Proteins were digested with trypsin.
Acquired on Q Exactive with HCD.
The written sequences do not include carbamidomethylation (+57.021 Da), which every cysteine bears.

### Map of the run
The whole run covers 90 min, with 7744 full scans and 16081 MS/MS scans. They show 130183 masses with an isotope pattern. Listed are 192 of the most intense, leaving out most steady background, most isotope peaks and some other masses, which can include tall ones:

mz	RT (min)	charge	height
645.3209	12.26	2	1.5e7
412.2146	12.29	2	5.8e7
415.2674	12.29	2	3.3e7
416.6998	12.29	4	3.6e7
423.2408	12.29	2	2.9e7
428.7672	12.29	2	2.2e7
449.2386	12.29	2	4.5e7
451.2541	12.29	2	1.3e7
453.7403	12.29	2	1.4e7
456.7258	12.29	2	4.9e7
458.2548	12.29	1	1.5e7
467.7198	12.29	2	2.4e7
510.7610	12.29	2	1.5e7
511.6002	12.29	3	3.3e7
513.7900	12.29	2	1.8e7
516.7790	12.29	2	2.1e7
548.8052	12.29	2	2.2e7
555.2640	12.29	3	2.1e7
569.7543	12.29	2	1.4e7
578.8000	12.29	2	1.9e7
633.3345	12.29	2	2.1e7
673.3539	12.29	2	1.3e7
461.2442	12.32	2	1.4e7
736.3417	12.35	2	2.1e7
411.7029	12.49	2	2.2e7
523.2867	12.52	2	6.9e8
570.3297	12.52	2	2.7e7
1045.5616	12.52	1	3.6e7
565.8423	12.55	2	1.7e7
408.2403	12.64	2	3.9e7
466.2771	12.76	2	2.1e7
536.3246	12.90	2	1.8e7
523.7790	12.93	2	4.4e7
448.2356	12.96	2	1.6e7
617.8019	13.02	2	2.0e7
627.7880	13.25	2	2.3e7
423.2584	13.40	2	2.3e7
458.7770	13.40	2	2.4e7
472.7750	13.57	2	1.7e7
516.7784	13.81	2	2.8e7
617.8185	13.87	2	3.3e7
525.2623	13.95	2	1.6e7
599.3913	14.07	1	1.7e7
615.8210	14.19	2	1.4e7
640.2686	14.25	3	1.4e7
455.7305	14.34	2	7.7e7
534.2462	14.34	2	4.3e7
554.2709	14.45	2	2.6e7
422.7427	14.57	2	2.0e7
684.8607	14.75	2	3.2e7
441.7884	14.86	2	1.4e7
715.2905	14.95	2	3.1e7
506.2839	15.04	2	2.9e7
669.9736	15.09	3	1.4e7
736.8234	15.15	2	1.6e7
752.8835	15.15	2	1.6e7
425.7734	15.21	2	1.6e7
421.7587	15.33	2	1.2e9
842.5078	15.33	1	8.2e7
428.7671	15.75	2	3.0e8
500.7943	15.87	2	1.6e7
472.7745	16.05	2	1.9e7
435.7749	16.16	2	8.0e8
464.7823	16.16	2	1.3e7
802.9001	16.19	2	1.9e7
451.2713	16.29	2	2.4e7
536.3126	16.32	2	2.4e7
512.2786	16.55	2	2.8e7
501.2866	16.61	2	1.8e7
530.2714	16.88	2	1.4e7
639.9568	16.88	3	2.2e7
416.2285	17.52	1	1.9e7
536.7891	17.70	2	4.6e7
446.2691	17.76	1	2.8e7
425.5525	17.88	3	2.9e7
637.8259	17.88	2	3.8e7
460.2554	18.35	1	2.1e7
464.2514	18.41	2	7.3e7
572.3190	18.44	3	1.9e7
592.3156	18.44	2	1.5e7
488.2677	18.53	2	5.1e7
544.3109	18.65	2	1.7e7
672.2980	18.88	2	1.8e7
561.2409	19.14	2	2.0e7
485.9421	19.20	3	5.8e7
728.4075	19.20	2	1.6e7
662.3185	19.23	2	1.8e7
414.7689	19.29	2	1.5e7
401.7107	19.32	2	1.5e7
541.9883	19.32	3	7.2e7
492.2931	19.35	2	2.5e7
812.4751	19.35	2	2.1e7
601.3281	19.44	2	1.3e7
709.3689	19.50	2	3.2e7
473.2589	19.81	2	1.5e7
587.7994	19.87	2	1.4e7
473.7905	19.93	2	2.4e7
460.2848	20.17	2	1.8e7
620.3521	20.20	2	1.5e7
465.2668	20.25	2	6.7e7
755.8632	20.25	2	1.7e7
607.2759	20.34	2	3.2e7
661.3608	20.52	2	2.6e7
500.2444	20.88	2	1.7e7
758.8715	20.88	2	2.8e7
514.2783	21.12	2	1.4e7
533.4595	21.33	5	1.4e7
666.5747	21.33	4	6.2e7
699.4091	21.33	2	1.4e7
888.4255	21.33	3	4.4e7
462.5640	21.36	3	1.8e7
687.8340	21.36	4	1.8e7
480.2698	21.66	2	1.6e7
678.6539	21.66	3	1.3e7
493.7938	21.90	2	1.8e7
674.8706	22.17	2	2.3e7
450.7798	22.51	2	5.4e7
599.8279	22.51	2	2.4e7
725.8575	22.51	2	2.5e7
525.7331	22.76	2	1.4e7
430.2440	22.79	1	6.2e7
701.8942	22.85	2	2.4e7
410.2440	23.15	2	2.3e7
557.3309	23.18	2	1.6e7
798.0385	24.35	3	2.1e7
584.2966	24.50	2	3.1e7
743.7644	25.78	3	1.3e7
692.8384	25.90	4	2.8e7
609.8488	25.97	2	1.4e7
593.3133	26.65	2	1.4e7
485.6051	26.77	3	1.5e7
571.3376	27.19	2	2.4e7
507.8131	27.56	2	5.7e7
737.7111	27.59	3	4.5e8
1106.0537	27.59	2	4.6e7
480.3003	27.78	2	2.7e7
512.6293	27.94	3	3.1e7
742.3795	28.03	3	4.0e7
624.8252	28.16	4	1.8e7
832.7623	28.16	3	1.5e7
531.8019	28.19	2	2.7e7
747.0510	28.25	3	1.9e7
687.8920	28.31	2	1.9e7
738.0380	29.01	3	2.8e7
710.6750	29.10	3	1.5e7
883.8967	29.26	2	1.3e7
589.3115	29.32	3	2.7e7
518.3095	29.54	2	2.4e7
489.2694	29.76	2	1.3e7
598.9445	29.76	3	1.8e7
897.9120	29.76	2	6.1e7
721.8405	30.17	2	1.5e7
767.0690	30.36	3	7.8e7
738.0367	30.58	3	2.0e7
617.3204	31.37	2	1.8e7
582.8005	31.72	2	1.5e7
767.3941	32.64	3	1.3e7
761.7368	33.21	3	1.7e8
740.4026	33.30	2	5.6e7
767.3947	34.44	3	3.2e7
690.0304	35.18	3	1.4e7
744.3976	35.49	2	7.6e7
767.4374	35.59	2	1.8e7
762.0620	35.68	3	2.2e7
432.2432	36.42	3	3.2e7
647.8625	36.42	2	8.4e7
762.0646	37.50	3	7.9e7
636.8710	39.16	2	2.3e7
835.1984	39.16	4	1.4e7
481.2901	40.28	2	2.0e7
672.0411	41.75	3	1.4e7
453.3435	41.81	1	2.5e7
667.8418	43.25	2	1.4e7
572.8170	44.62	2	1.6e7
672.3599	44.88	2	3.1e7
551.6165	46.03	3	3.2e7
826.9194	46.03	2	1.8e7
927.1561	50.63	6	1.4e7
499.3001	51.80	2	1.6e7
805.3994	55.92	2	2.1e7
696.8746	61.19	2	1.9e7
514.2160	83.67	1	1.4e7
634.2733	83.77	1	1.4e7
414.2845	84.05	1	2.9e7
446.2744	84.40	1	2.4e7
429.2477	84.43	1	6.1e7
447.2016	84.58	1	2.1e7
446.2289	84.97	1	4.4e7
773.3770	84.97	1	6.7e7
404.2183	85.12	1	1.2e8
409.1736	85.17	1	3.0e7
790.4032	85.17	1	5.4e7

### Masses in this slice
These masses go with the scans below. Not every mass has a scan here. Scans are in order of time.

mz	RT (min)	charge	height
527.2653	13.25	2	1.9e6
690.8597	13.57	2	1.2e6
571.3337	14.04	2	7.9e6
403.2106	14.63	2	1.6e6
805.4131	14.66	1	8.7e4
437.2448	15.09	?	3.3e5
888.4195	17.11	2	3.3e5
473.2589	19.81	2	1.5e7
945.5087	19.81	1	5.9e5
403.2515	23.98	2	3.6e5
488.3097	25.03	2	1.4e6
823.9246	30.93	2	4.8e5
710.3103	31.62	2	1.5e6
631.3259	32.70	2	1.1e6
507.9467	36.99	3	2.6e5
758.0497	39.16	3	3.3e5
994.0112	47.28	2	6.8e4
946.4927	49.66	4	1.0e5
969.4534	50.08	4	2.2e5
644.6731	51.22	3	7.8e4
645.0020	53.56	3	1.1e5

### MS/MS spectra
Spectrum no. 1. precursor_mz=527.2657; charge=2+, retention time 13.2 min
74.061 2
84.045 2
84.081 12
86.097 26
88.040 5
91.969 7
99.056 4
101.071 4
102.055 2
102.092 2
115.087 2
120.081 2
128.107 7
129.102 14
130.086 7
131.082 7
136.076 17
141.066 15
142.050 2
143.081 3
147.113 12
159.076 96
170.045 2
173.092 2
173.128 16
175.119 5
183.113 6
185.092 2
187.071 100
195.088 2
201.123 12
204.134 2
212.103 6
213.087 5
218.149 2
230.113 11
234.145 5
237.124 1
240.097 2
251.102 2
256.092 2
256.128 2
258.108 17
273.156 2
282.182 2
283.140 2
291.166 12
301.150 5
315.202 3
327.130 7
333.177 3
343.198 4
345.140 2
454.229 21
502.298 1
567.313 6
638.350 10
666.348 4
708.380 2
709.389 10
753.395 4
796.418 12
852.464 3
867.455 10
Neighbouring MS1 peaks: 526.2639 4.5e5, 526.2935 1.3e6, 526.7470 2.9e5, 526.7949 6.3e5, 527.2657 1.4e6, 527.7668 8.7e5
Peak identities:
* 84.081 = K-17 immonium
* 86.097 = L/I immonium
* 88.040 = a1
* 115.087 = int. AA-28
* 129.102 = y1-18
* 130.086 = y1-17
* 136.076 = Y immonium
* 143.081 = int. AA
* 147.113 = y1
* 159.076 = a2
* 187.071 = b2
* 230.113 = a3
* 234.145 = y2
* 240.097 = b3-18
* 258.108 = b3
* 273.156 = y3-18
* 291.166 = y3
* 301.150 = int. AASA
* 327.130 = b4-18
* 343.198 = int. SAAI
* 345.140 = b4
* 454.229 = y4
* 567.313 = y5
* 638.350 = y6
* 709.389 = y7
* 796.418 = y8
* 867.455 = y9
Peptide: DAASAAIYGSK
Posterior probability: 99%
Close rivals: none

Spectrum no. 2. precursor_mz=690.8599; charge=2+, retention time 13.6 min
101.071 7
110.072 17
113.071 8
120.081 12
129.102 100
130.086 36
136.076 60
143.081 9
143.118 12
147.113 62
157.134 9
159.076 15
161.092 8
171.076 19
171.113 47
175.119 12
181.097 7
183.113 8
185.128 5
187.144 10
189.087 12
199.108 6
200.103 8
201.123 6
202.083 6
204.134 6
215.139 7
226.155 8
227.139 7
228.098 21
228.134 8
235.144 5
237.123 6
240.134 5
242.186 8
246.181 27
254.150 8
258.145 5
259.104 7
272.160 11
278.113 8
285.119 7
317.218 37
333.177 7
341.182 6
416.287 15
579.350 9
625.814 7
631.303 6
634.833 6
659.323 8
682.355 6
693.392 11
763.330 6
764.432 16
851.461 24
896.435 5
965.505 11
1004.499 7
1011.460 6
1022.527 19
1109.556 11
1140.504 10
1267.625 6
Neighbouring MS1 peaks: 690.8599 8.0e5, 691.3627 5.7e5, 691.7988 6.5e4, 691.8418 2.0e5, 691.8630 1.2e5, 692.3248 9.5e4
Peak identities:
* 129.102 = y1-18
* 130.086 = y1-17
* 136.076 = Y immonium
* 143.118 = a2
* 147.113 = y1
* 159.076 = int. GT
* 161.092 = int. TS-28
* 171.076 = int. TS-18
* 171.113 = b2
* 189.087 = int. TS
* 202.083 = int. NS
* 246.181 = y2
* 254.150 = b3-18
* 259.104 = int. SGN
* 272.160 = b3
* 278.113 = int. NY
* 317.218 = y3
* 341.182 = b4-18
* 416.287 = y4
* 579.350 = y5
* 693.392 = y6
* 764.432 = y7
* 851.461 = y8
* 965.505 = y9
* 1022.527 = y10
* 1109.556 = y11
* 1267.625 = y13
Peptide: IGTSGNSANYVAVK
Posterior probability: 99%
Close rivals: none

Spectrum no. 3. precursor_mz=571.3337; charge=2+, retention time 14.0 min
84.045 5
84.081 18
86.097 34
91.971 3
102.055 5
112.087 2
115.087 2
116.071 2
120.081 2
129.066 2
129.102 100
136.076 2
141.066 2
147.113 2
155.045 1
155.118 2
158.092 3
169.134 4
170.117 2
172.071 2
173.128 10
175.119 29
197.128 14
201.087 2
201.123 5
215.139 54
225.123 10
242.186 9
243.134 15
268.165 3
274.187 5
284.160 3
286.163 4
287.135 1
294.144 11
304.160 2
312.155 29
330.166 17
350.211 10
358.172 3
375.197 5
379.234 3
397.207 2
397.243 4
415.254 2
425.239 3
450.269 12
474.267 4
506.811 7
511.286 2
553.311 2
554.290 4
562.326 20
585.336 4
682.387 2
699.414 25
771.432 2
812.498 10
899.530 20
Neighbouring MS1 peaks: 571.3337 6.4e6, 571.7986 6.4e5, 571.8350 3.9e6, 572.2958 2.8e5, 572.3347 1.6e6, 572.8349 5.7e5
Peak identities:
* 84.045 = E-18 immonium
* 84.081 = K-17 immonium
* 86.097 = L/I immonium
* 102.055 = a1
* 112.087 = R-17 immonium
* 158.092 = y1-17
* 169.134 = int. PV-28
* 173.128 = int. LS-28
* 175.119 = y1
* 197.128 = int. PV
* 201.087 = int. AE
* 201.123 = int. LS
* 215.139 = a2
* 225.123 = b2-18
* 242.186 = int. LK
* 243.134 = b2
* 268.165 = int. PVA
* 286.163 = y5^2
* 287.135 = y2-17
* 304.160 = y2
* 312.155 = b3-18
* 330.166 = b3
* 350.211 = y6^2
* 358.172 = y3-17
* 375.197 = y3
* 397.207 = int. PVAE
* 425.239 = b4-18
* 450.269 = y8^2
* 474.267 = y4
* 506.811 = y9^2
* 553.311 = y5-18
* 554.290 = y5-17
* 562.326 = precursor-18^2
* 682.387 = y6-17
* 699.414 = y6
* 812.498 = y7
* 899.530 = y8
Peptide: ELSLKPVAER
Posterior probability: 99%
Close rivals: none

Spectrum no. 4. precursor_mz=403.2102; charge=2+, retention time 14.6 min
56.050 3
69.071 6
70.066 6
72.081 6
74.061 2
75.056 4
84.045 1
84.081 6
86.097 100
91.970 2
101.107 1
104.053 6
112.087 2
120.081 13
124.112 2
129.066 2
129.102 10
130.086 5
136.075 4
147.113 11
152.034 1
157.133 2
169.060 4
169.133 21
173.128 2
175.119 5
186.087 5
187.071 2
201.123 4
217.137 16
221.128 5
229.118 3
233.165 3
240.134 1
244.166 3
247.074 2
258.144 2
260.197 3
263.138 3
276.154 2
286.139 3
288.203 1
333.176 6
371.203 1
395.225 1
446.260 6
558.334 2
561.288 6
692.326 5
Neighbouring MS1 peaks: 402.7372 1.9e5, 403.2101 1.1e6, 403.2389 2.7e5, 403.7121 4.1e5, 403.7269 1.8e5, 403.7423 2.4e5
Peak identities:
* 84.045 = E-18 immonium
* 84.081 = K-17 immonium
* 86.097 = L/I immonium
* 101.107 = K immonium
* 104.053 = M immonium
* 129.102 = y1-18
* 130.086 = y1-17
* 147.113 = y1
* 169.060 = int. GE-18
* 187.071 = int. GE
* 201.123 = int. DL-28
* 217.137 = a2
* 229.118 = int. DL
* 247.074 = int. MD
* 258.144 = y2-18
* 276.154 = y2
* 286.139 = int. DLG
* 333.176 = y3
* 446.260 = y4
* 561.288 = y5
* 692.326 = y6
Peptide: IMDLGEK
Posterior probability: 98%
Close rivals: none

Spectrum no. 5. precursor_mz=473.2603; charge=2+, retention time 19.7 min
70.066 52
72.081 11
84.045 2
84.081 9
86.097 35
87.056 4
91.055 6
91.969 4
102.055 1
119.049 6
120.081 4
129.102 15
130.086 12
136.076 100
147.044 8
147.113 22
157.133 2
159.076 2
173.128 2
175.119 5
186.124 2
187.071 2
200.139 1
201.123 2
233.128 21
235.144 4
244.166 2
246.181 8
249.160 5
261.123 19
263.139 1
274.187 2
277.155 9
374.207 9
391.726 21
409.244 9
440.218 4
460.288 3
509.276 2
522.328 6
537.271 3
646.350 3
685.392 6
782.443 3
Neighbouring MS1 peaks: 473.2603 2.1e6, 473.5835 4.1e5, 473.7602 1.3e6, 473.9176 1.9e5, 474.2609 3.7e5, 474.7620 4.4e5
Peak identities:
* 70.066 = P immonium
* 72.081 = V immonium
* 84.081 = K-17 immonium
* 86.097 = L/I immonium
* 129.102 = y1-18
* 130.086 = y1-17
* 136.076 = Y immonium
* 147.113 = y1
* 233.128 = a2
* 235.144 = int. YV-28
* 246.181 = y2
* 249.160 = int. YI-28
* 261.123 = b2
* 263.139 = int. YV
* 277.155 = int. YI
* 374.207 = int. PYI
* 391.726 = y6^2
* 409.244 = y3
* 440.218 = int. YIY
* 509.276 = a4
* 522.328 = y4
* 537.271 = b4
* 685.392 = y5
* 782.443 = y6
Peptide: YPYIYVK
Posterior probability: 99%
Close rivals: none

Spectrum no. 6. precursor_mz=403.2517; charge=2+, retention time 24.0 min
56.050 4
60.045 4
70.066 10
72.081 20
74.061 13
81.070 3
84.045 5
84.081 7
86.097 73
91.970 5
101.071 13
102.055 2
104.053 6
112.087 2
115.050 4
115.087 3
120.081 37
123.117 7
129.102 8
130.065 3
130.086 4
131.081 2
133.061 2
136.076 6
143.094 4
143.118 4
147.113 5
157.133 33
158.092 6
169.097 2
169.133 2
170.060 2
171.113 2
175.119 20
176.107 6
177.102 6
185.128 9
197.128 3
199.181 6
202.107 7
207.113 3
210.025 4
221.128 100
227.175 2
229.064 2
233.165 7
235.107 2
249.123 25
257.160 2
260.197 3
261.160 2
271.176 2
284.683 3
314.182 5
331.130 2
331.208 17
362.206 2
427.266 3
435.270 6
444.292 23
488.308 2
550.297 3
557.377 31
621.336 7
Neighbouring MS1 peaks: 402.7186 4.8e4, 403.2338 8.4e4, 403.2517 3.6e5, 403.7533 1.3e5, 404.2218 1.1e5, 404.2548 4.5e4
Peak identities:
* 72.081 = V immonium
* 74.061 = a1
* 86.097 = L/I immonium
* 112.087 = R-17 immonium
* 120.081 = F immonium
* 143.118 = int. LG-28
* 158.092 = y1-17
* 171.113 = int. LG
* 175.119 = y1
* 199.181 = int. LL-28
* 221.128 = a2
* 227.175 = int. LL
* 233.165 = int. FL-28
* 249.123 = b2
* 257.160 = y2-17
* 261.160 = int. FL
* 314.182 = y3-17
* 331.208 = y3
* 362.206 = b3
* 427.266 = y4-17
* 444.292 = y4
* 557.377 = y5
Peptide: TFLLGVR
Posterior probability: 45%
Close rivals: none

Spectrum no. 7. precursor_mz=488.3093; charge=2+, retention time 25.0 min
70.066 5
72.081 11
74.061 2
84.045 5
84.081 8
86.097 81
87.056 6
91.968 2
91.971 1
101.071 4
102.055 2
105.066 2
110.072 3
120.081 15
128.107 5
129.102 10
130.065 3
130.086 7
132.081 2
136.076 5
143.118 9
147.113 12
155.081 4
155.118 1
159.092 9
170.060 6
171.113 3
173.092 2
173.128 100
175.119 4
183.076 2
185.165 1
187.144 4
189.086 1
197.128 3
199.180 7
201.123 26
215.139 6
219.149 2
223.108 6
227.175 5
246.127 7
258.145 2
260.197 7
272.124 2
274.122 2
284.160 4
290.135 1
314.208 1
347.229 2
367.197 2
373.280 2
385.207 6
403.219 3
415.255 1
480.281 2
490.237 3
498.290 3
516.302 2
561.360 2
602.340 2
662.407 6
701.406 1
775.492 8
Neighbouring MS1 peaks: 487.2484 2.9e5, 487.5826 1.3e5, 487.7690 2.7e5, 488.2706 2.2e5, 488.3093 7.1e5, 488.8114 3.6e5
Peak identities:
* 74.061 = T immonium
* 84.081 = K-17 immonium
* 86.097 = L/I immonium
* 129.102 = y1-18
* 130.086 = y1-17
* 147.113 = y1
* 173.128 = a2
* 187.144 = int. LT-28
* 189.086 = int. TS
* 197.128 = int. LT-18
* 199.180 = int. IL-28
* 201.123 = b2
* 215.139 = int. LT
* 227.175 = int. IL
* 260.197 = y2
* 272.124 = int. TST-18
* 290.135 = int. TST
* 314.208 = b3
* 373.280 = y3
* 403.219 = int. LTST
* 415.255 = b4
* 561.360 = y5
* 662.407 = y6
* 775.492 = y7
Peptide: SILTSTILK
Posterior probability: 99%
Close rivals: none

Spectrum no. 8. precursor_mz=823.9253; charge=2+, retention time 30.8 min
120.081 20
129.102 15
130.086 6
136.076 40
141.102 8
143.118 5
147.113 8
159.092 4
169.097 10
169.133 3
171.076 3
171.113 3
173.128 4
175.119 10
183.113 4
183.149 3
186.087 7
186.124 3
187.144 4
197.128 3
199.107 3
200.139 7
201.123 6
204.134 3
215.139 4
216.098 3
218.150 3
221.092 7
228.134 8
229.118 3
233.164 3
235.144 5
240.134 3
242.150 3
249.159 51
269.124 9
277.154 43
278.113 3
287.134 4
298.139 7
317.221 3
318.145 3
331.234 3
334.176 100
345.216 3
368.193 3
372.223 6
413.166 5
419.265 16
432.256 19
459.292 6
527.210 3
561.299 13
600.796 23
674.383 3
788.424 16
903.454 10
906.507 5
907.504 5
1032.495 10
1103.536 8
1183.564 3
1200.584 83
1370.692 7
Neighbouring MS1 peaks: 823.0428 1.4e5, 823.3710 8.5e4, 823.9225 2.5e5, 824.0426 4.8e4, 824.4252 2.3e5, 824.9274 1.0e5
Peak identities:
* 136.076 = Y immonium
* 141.102 = int. PA-28
* 143.118 = int. GL-28
* 169.097 = int. PA
* 171.113 = int. GL
* 173.128 = int. SL-28
* 175.119 = y1
* 183.113 = int. SL-18
* 200.139 = int. NI-28
* 201.123 = int. SL
* 221.092 = int. YG
* 228.134 = int. NI
* 249.159 = a2
* 277.154 = b2
* 298.139 = int. PAE
* 334.176 = b3
* 413.166 = int. PAED
* 432.256 = y4
* 527.210 = int. PAEDN
* 561.299 = y5
* 600.796 = y11^2
* 674.383 = y6
* 788.424 = y7
* 903.454 = y8
* 1032.495 = y9
* 1103.536 = y10
* 1183.564 = y11-17
* 1200.584 = y11
* 1370.692 = y13
Peptide: LYGLPAEDNIEGSLR
Posterior probability: 99%
Close rivals: none

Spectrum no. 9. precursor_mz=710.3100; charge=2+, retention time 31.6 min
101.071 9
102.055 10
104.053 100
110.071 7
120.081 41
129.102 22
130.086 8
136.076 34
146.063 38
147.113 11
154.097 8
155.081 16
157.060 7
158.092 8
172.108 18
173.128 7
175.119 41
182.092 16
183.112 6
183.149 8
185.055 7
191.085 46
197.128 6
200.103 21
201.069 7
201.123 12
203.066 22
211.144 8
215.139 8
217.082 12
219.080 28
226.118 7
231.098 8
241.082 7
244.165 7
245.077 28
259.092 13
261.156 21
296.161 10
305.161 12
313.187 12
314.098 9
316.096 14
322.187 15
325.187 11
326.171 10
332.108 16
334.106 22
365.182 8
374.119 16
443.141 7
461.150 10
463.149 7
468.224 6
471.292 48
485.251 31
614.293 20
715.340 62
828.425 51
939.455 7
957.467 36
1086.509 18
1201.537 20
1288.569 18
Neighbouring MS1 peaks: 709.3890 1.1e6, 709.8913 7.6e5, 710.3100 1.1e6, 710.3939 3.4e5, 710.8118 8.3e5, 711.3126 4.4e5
Peak identities:
* 102.055 = E immonium
* 104.053 = M immonium
* 120.081 = F immonium
* 136.076 = Y immonium
* 158.092 = y1-17
* 175.119 = y1
* 185.055 = int. SD-18
* 191.085 = a2
* 197.128 = int. LT-18
* 201.069 = b2-18
* 203.066 = int. SD
* 215.139 = int. LT
* 217.082 = int. DE-28
* 219.080 = b2
* 231.098 = int. TE
* 241.082 = int. EE-18
* 245.077 = int. DE
* 259.092 = int. EE
* 305.161 = y2-17
* 314.098 = int. SDE-18
* 316.096 = b3-18
* 322.187 = y2
* 332.108 = int. SDE
* 334.106 = b3
* 374.119 = int. DEE
* 461.150 = int. SDEE
* 463.149 = b4
* 468.224 = y3-17
* 485.251 = y3
* 614.293 = y4
* 715.340 = y5
* 828.425 = y6
* 939.455 = y7-18
* 957.467 = y7
* 1086.509 = y8
* 1201.537 = y9
* 1288.569 = y10
Peptide: MSDEELTEYFR
Posterior probability: 99%
Close rivals: none

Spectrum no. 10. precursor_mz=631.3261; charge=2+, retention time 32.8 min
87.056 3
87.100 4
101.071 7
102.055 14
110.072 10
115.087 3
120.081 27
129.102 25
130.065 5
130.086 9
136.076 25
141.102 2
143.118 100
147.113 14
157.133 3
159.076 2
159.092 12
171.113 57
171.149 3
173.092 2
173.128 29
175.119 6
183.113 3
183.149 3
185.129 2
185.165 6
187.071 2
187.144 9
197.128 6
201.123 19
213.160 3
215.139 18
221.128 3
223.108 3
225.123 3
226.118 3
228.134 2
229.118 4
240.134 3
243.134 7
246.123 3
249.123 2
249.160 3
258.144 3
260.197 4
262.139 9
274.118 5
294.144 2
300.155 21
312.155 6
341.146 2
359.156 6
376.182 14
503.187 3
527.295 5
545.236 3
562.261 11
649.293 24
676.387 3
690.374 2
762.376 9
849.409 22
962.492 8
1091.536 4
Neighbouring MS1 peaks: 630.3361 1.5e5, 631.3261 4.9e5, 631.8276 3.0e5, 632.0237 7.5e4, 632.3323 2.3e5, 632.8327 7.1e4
Peak identities:
* 87.056 = N immonium
* 102.055 = E immonium
* 129.102 = y1-18
* 130.086 = y1-17
* 143.118 = a2
* 147.113 = y1
* 159.092 = W immonium
* 171.113 = b2
* 173.128 = int. LS-28
* 183.113 = int. LS-18
* 201.123 = int. LS
* 215.139 = int. IE-28
* 225.123 = int. IE-18
* 243.134 = int. IE
* 246.123 = int. SW-28
* 262.139 = y2
* 274.118 = int. SW
* 300.155 = b3
* 359.156 = y3-17
* 376.182 = y3
* 503.187 = int. SWND
* 545.236 = y4-17
* 562.261 = y4
* 649.293 = y5
* 762.376 = y6
* 849.409 = y7
* 962.492 = y8
* 1091.536 = y9
Peptide: GIELSLSWNDK
Posterior probability: 99%
Close rivals: none

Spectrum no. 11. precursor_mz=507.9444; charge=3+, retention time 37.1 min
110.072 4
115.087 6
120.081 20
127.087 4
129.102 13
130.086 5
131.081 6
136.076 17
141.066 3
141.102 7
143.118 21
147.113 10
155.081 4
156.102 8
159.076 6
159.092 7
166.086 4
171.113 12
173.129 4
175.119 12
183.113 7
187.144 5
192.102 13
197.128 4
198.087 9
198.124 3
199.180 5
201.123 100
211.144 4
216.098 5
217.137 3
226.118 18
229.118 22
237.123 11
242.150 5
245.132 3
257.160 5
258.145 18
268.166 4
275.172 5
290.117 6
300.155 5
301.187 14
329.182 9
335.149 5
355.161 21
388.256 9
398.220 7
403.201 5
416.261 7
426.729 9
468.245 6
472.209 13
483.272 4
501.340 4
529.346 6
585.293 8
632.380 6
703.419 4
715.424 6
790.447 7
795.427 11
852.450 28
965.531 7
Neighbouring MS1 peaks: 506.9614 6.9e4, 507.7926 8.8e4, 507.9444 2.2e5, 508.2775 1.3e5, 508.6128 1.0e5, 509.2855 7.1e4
Peak identities:
* 110.072 = H immonium
* 175.119 = y1
* 198.087 = int. ASG-18
* 201.123 = a2
* 216.098 = int. ASG
* 229.118 = b2
* 258.145 = int. SGL
* 268.166 = int. IGP
* 300.155 = b3
* 329.182 = int. IASG
* 335.149 = y2
* 398.220 = y6^2
* 426.729 = y7^2
* 472.209 = y3
* 483.272 = y8^2
* 585.293 = y4
* 795.427 = y6
* 852.450 = y7
* 965.531 = y8
Peptide: DIASGLIGPLIHCR
Posterior probability: 99%
Close rivals: none

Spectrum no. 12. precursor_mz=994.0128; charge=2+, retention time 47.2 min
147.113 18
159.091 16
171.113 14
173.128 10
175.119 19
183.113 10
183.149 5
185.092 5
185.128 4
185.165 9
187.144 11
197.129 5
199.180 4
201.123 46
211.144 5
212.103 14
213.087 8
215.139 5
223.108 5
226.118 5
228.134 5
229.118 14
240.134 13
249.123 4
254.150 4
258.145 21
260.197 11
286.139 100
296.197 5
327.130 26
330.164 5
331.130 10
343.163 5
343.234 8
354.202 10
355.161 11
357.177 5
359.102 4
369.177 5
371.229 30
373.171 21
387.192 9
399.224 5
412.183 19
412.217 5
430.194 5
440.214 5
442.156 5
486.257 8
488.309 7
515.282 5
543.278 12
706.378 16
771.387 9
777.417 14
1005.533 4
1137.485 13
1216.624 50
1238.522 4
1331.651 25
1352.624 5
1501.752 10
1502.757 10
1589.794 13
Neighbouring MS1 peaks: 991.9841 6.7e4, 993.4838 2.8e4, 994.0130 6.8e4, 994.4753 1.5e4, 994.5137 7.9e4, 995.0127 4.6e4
Peak identities:
* 147.113 = y1
* 171.113 = b2
* 173.128 = int. IS-28
* 183.113 = int. IS-18
* 185.092 = int. DP-28
* 185.128 = int. IA
* 201.123 = int. IS
* 212.103 = int. PN
* 213.087 = int. DP
* 229.118 = int. DI
* 258.145 = a3
* 260.197 = y2
* 286.139 = b3
* 327.130 = int. DPN
* 343.163 = int. NDI
* 371.229 = a4
* 373.171 = int. GDIS
* 399.224 = b4
* 440.214 = int. IDPN
* 442.156 = int. DPND
* 486.257 = b5
* 488.309 = y4
* 515.282 = a6
* 543.278 = b6
* 706.378 = y6
* 771.387 = b8
* 777.417 = y7
* 1005.533 = y9
* 1216.624 = y11
* 1331.651 = y12
* 1501.752 = y14
* 1502.757 = y14+i
Peptide: LGDISGIDPNDIASMEVLK
Posterior probability: 99%
Close rivals: none

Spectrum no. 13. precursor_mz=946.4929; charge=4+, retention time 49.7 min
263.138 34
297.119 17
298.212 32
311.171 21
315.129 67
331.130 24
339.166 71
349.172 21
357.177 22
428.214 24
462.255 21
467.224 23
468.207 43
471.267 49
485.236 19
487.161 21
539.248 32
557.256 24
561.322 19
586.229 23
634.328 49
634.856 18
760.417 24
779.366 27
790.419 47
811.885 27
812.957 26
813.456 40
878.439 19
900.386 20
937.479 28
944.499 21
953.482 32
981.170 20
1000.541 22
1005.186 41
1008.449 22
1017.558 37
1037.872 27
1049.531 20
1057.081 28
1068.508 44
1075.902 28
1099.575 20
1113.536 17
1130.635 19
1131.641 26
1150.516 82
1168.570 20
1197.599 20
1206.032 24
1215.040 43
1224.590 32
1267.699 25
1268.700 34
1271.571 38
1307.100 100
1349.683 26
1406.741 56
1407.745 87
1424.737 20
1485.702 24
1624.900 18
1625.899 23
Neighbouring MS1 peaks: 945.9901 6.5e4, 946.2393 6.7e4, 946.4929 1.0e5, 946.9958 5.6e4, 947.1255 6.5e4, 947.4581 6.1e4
Peak identities:
* 297.119 = int. NEA-18
* 315.129 = int. NEA
* 339.166 = b3-18
* 349.172 = y3
* 357.177 = b3
* 428.214 = int. INEA
* 462.255 = y4
* 468.207 = b4-18
* 487.161 = int. PNCD
* 539.248 = b5-18
* 557.256 = b5
* 561.322 = y5
* 586.229 = int. PNCDV
* 760.417 = y7
* 812.957 = y15^2
* 813.456 = y15^2+i
* 1000.541 = y10-17
* 1017.558 = y10
* 1130.635 = y11
* 1131.641 = y11+i
* 1267.699 = y12
* 1268.700 = y12+i
* 1624.900 = y15
* 1625.899 = y15+i
Peptide: EINEALVADKPNCDVIICTPFIHLASVAQVLDSK selected as M+3
Posterior probability: 40%
Close rivals: EINEALVAEKPNCDVVICTPFIHLASVAQVLDSK selected as M+3, 30%; EINEALVADKPN(deam)CDVIICTPFIHLASVAQVLDSK selected as M+2, 15%

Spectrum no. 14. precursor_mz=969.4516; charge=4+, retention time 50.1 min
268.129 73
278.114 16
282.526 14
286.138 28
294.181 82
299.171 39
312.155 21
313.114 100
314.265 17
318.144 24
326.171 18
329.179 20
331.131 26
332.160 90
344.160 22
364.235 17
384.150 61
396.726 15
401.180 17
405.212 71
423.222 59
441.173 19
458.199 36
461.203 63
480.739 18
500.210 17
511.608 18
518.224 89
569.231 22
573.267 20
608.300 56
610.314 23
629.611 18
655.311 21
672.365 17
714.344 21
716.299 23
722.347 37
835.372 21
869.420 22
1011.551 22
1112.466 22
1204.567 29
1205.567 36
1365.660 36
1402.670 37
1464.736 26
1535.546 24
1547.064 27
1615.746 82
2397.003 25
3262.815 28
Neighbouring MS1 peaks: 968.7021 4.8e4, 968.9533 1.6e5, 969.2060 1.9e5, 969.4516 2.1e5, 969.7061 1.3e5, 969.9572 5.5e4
Peak identities:
* 268.129 = int. GEV-18
* 286.138 = int. GEV
* 294.181 = y2
* 313.114 = b4-17
* 326.171 = int. VEP
* 332.160 = int. PYA
* 364.235 = int. HLI
* 384.150 = b5-17
* 401.180 = b5
* 405.212 = y3-18
* 423.222 = y3
* 441.173 = b6-17
* 458.199 = b6
* 461.203 = int. EPYA
* 518.224 = int. PYAEG
* 569.231 = b7-18
* 608.300 = y5
* 716.299 = b8-18
* 722.347 = y6
* 869.420 = y7
* 1204.567 = y10
* 1205.567 = y10+i
* 1365.660 = b14-17
* 1402.670 = y12
* 1464.736 = b15-17
Peptide: QSGGAGQ(deam)FGEVHLIVEPYAEGMPDPTSFTFNGQEFK selected as M+2
Posterior probability: 50%
Close rivals: QSGGAGQFGEVHLIVEPYAEGMPDPTSFTFNGQEFK selected as M+3, 40%

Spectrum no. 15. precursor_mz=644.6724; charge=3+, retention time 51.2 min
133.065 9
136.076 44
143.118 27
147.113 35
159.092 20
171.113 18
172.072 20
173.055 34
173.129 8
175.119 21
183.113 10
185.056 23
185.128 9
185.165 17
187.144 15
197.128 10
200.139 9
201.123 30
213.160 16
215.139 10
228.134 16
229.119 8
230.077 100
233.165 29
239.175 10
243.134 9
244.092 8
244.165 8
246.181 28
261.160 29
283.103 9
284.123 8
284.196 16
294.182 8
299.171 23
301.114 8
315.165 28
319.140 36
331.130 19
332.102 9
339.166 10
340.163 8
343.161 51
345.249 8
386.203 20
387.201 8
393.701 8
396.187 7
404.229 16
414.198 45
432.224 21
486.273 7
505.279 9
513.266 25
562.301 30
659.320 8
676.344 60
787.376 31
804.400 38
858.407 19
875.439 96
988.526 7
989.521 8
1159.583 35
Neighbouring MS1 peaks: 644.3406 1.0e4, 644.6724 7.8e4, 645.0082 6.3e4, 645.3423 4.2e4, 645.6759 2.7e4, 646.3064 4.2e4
Peak identities:
* 143.118 = int. GL-28
* 147.113 = y1
* 171.113 = int. GL
* 172.072 = int. GN
* 173.055 = b2
* 173.129 = y3^2
* 185.128 = int. LA
* 185.165 = int. VL-28
* 200.139 = int. NI-28
* 213.160 = int. VL
* 228.134 = int. NI
* 230.077 = b3
* 233.165 = int. LF-28
* 246.181 = y2
* 261.160 = int. LF
* 284.196 = int. LAV
* 299.171 = int. NIA
* 315.165 = a4
* 319.140 = int. FGN
* 332.102 = int. NGC
* 343.161 = b4
* 345.249 = y3
* 386.203 = a5
* 396.187 = b5-18
* 414.198 = b5
* 432.224 = int. LFGN
* 505.279 = y4
* 513.266 = b6
* 562.301 = y5
* 659.320 = y6-17
* 676.344 = y6
* 787.376 = y7-17
* 804.400 = y7
* 858.407 = y8-17
* 875.439 = y8
* 988.526 = y9
* 989.521 = y9+i
* 1159.583 = y11
Peptide: DGGLAVLFGNIAQNGCVVK
Posterior probability: 99%
Close rivals: none

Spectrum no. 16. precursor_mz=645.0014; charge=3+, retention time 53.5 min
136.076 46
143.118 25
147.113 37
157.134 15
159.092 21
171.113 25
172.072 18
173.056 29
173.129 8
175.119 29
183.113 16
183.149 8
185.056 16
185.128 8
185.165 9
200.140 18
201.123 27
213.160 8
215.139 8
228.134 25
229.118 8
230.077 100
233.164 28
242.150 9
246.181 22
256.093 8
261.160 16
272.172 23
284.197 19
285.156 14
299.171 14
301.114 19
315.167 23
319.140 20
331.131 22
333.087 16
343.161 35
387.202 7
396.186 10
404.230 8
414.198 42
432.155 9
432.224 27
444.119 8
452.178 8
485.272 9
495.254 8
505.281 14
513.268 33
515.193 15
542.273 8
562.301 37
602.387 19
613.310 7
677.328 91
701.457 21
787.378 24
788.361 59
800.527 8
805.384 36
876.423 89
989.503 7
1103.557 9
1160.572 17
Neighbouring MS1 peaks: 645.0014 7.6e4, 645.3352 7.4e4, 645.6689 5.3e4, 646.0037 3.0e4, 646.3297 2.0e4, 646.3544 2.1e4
Relative to scan 15, this peptide measures about 0.99 Da heavier. Recurring here: that scan's b4, b5, b6, y1, y2, y3^2, y4 and y5. Shifted by that mass: scan 15's y6 to 677.328, y7 to 805.384, y8 to 876.423, y9 to 989.503, y11 to 1160.572.
Peak identities:
* 143.118 = int. GL-28
* 147.113 = y1
* 157.134 = int. LA-28
* 171.113 = int. GL
* 172.072 = int. GN
* 173.056 = b2
* 173.129 = y3^2
* 185.128 = int. LA
* 185.165 = int. VL-28
* 200.140 = int. NI-28
* 213.160 = int. VL
* 228.134 = int. NI
* 230.077 = b3
* 233.164 = int. LF-28
* 242.150 = int. GLA
* 246.181 = y2
* 261.160 = int. LF
* 284.197 = int. LAV
* 285.156 = int. GNI
* 299.171 = int. NIA
* 301.114 = int. QN(deam)G
* 315.167 = a4
* 319.140 = int. FGN
* 333.087 = int. N(deam)GC
* 343.161 = b4
* 396.186 = b5-18
* 414.198 = b5
* 432.155 = int. N(deam)GCV
* 432.224 = int. LFGN
* 485.272 = a6
* 495.254 = y9^2
* 505.281 = y4
* 513.268 = b6
* 562.301 = y5
* 677.328 = y6
* 788.361 = y7-17
* 805.384 = y7
* 876.423 = y8
* 989.503 = y9
* 1103.557 = y10
* 1160.572 = y11
Peptide: DGGLAVLFGNIAQN(deam)GCVVK
Posterior probability: 99%
Close rivals: none

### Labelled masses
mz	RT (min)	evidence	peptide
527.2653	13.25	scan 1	DAASAAIYGSK
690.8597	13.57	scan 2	IGTSGNSANYVAVK
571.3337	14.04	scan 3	ELSLKPVAER
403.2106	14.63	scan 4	IMDLGEK
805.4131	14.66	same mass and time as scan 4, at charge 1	IMDLGEK
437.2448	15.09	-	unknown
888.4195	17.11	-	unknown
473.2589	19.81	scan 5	YPYIYVK
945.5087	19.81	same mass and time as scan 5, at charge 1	YPYIYVK
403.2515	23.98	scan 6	TFLLGVR (only a guess)
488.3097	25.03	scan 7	SILTSTILK
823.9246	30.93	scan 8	LYGLPAEDNIEGSLR
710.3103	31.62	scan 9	MSDEELTEYFR
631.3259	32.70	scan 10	GIELSLSWNDK
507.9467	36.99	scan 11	DIASGLIGPLIHCR
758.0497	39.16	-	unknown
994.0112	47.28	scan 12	LGDISGIDPNDIASMEVLK
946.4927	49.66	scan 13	EINEALVADKPNCDVIICTPFIHLASVAQVLDSK selected as M+3 (only a guess)
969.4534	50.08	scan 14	QSGGAGQ(deam)FGEVHLIVEPYAEGMPDPTSFTFNGQEFK selected as M+2 (uncertain)
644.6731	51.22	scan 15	DGGLAVLFGNIAQNGCVVK
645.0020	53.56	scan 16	DGGLAVLFGNIAQN(deam)GCVVK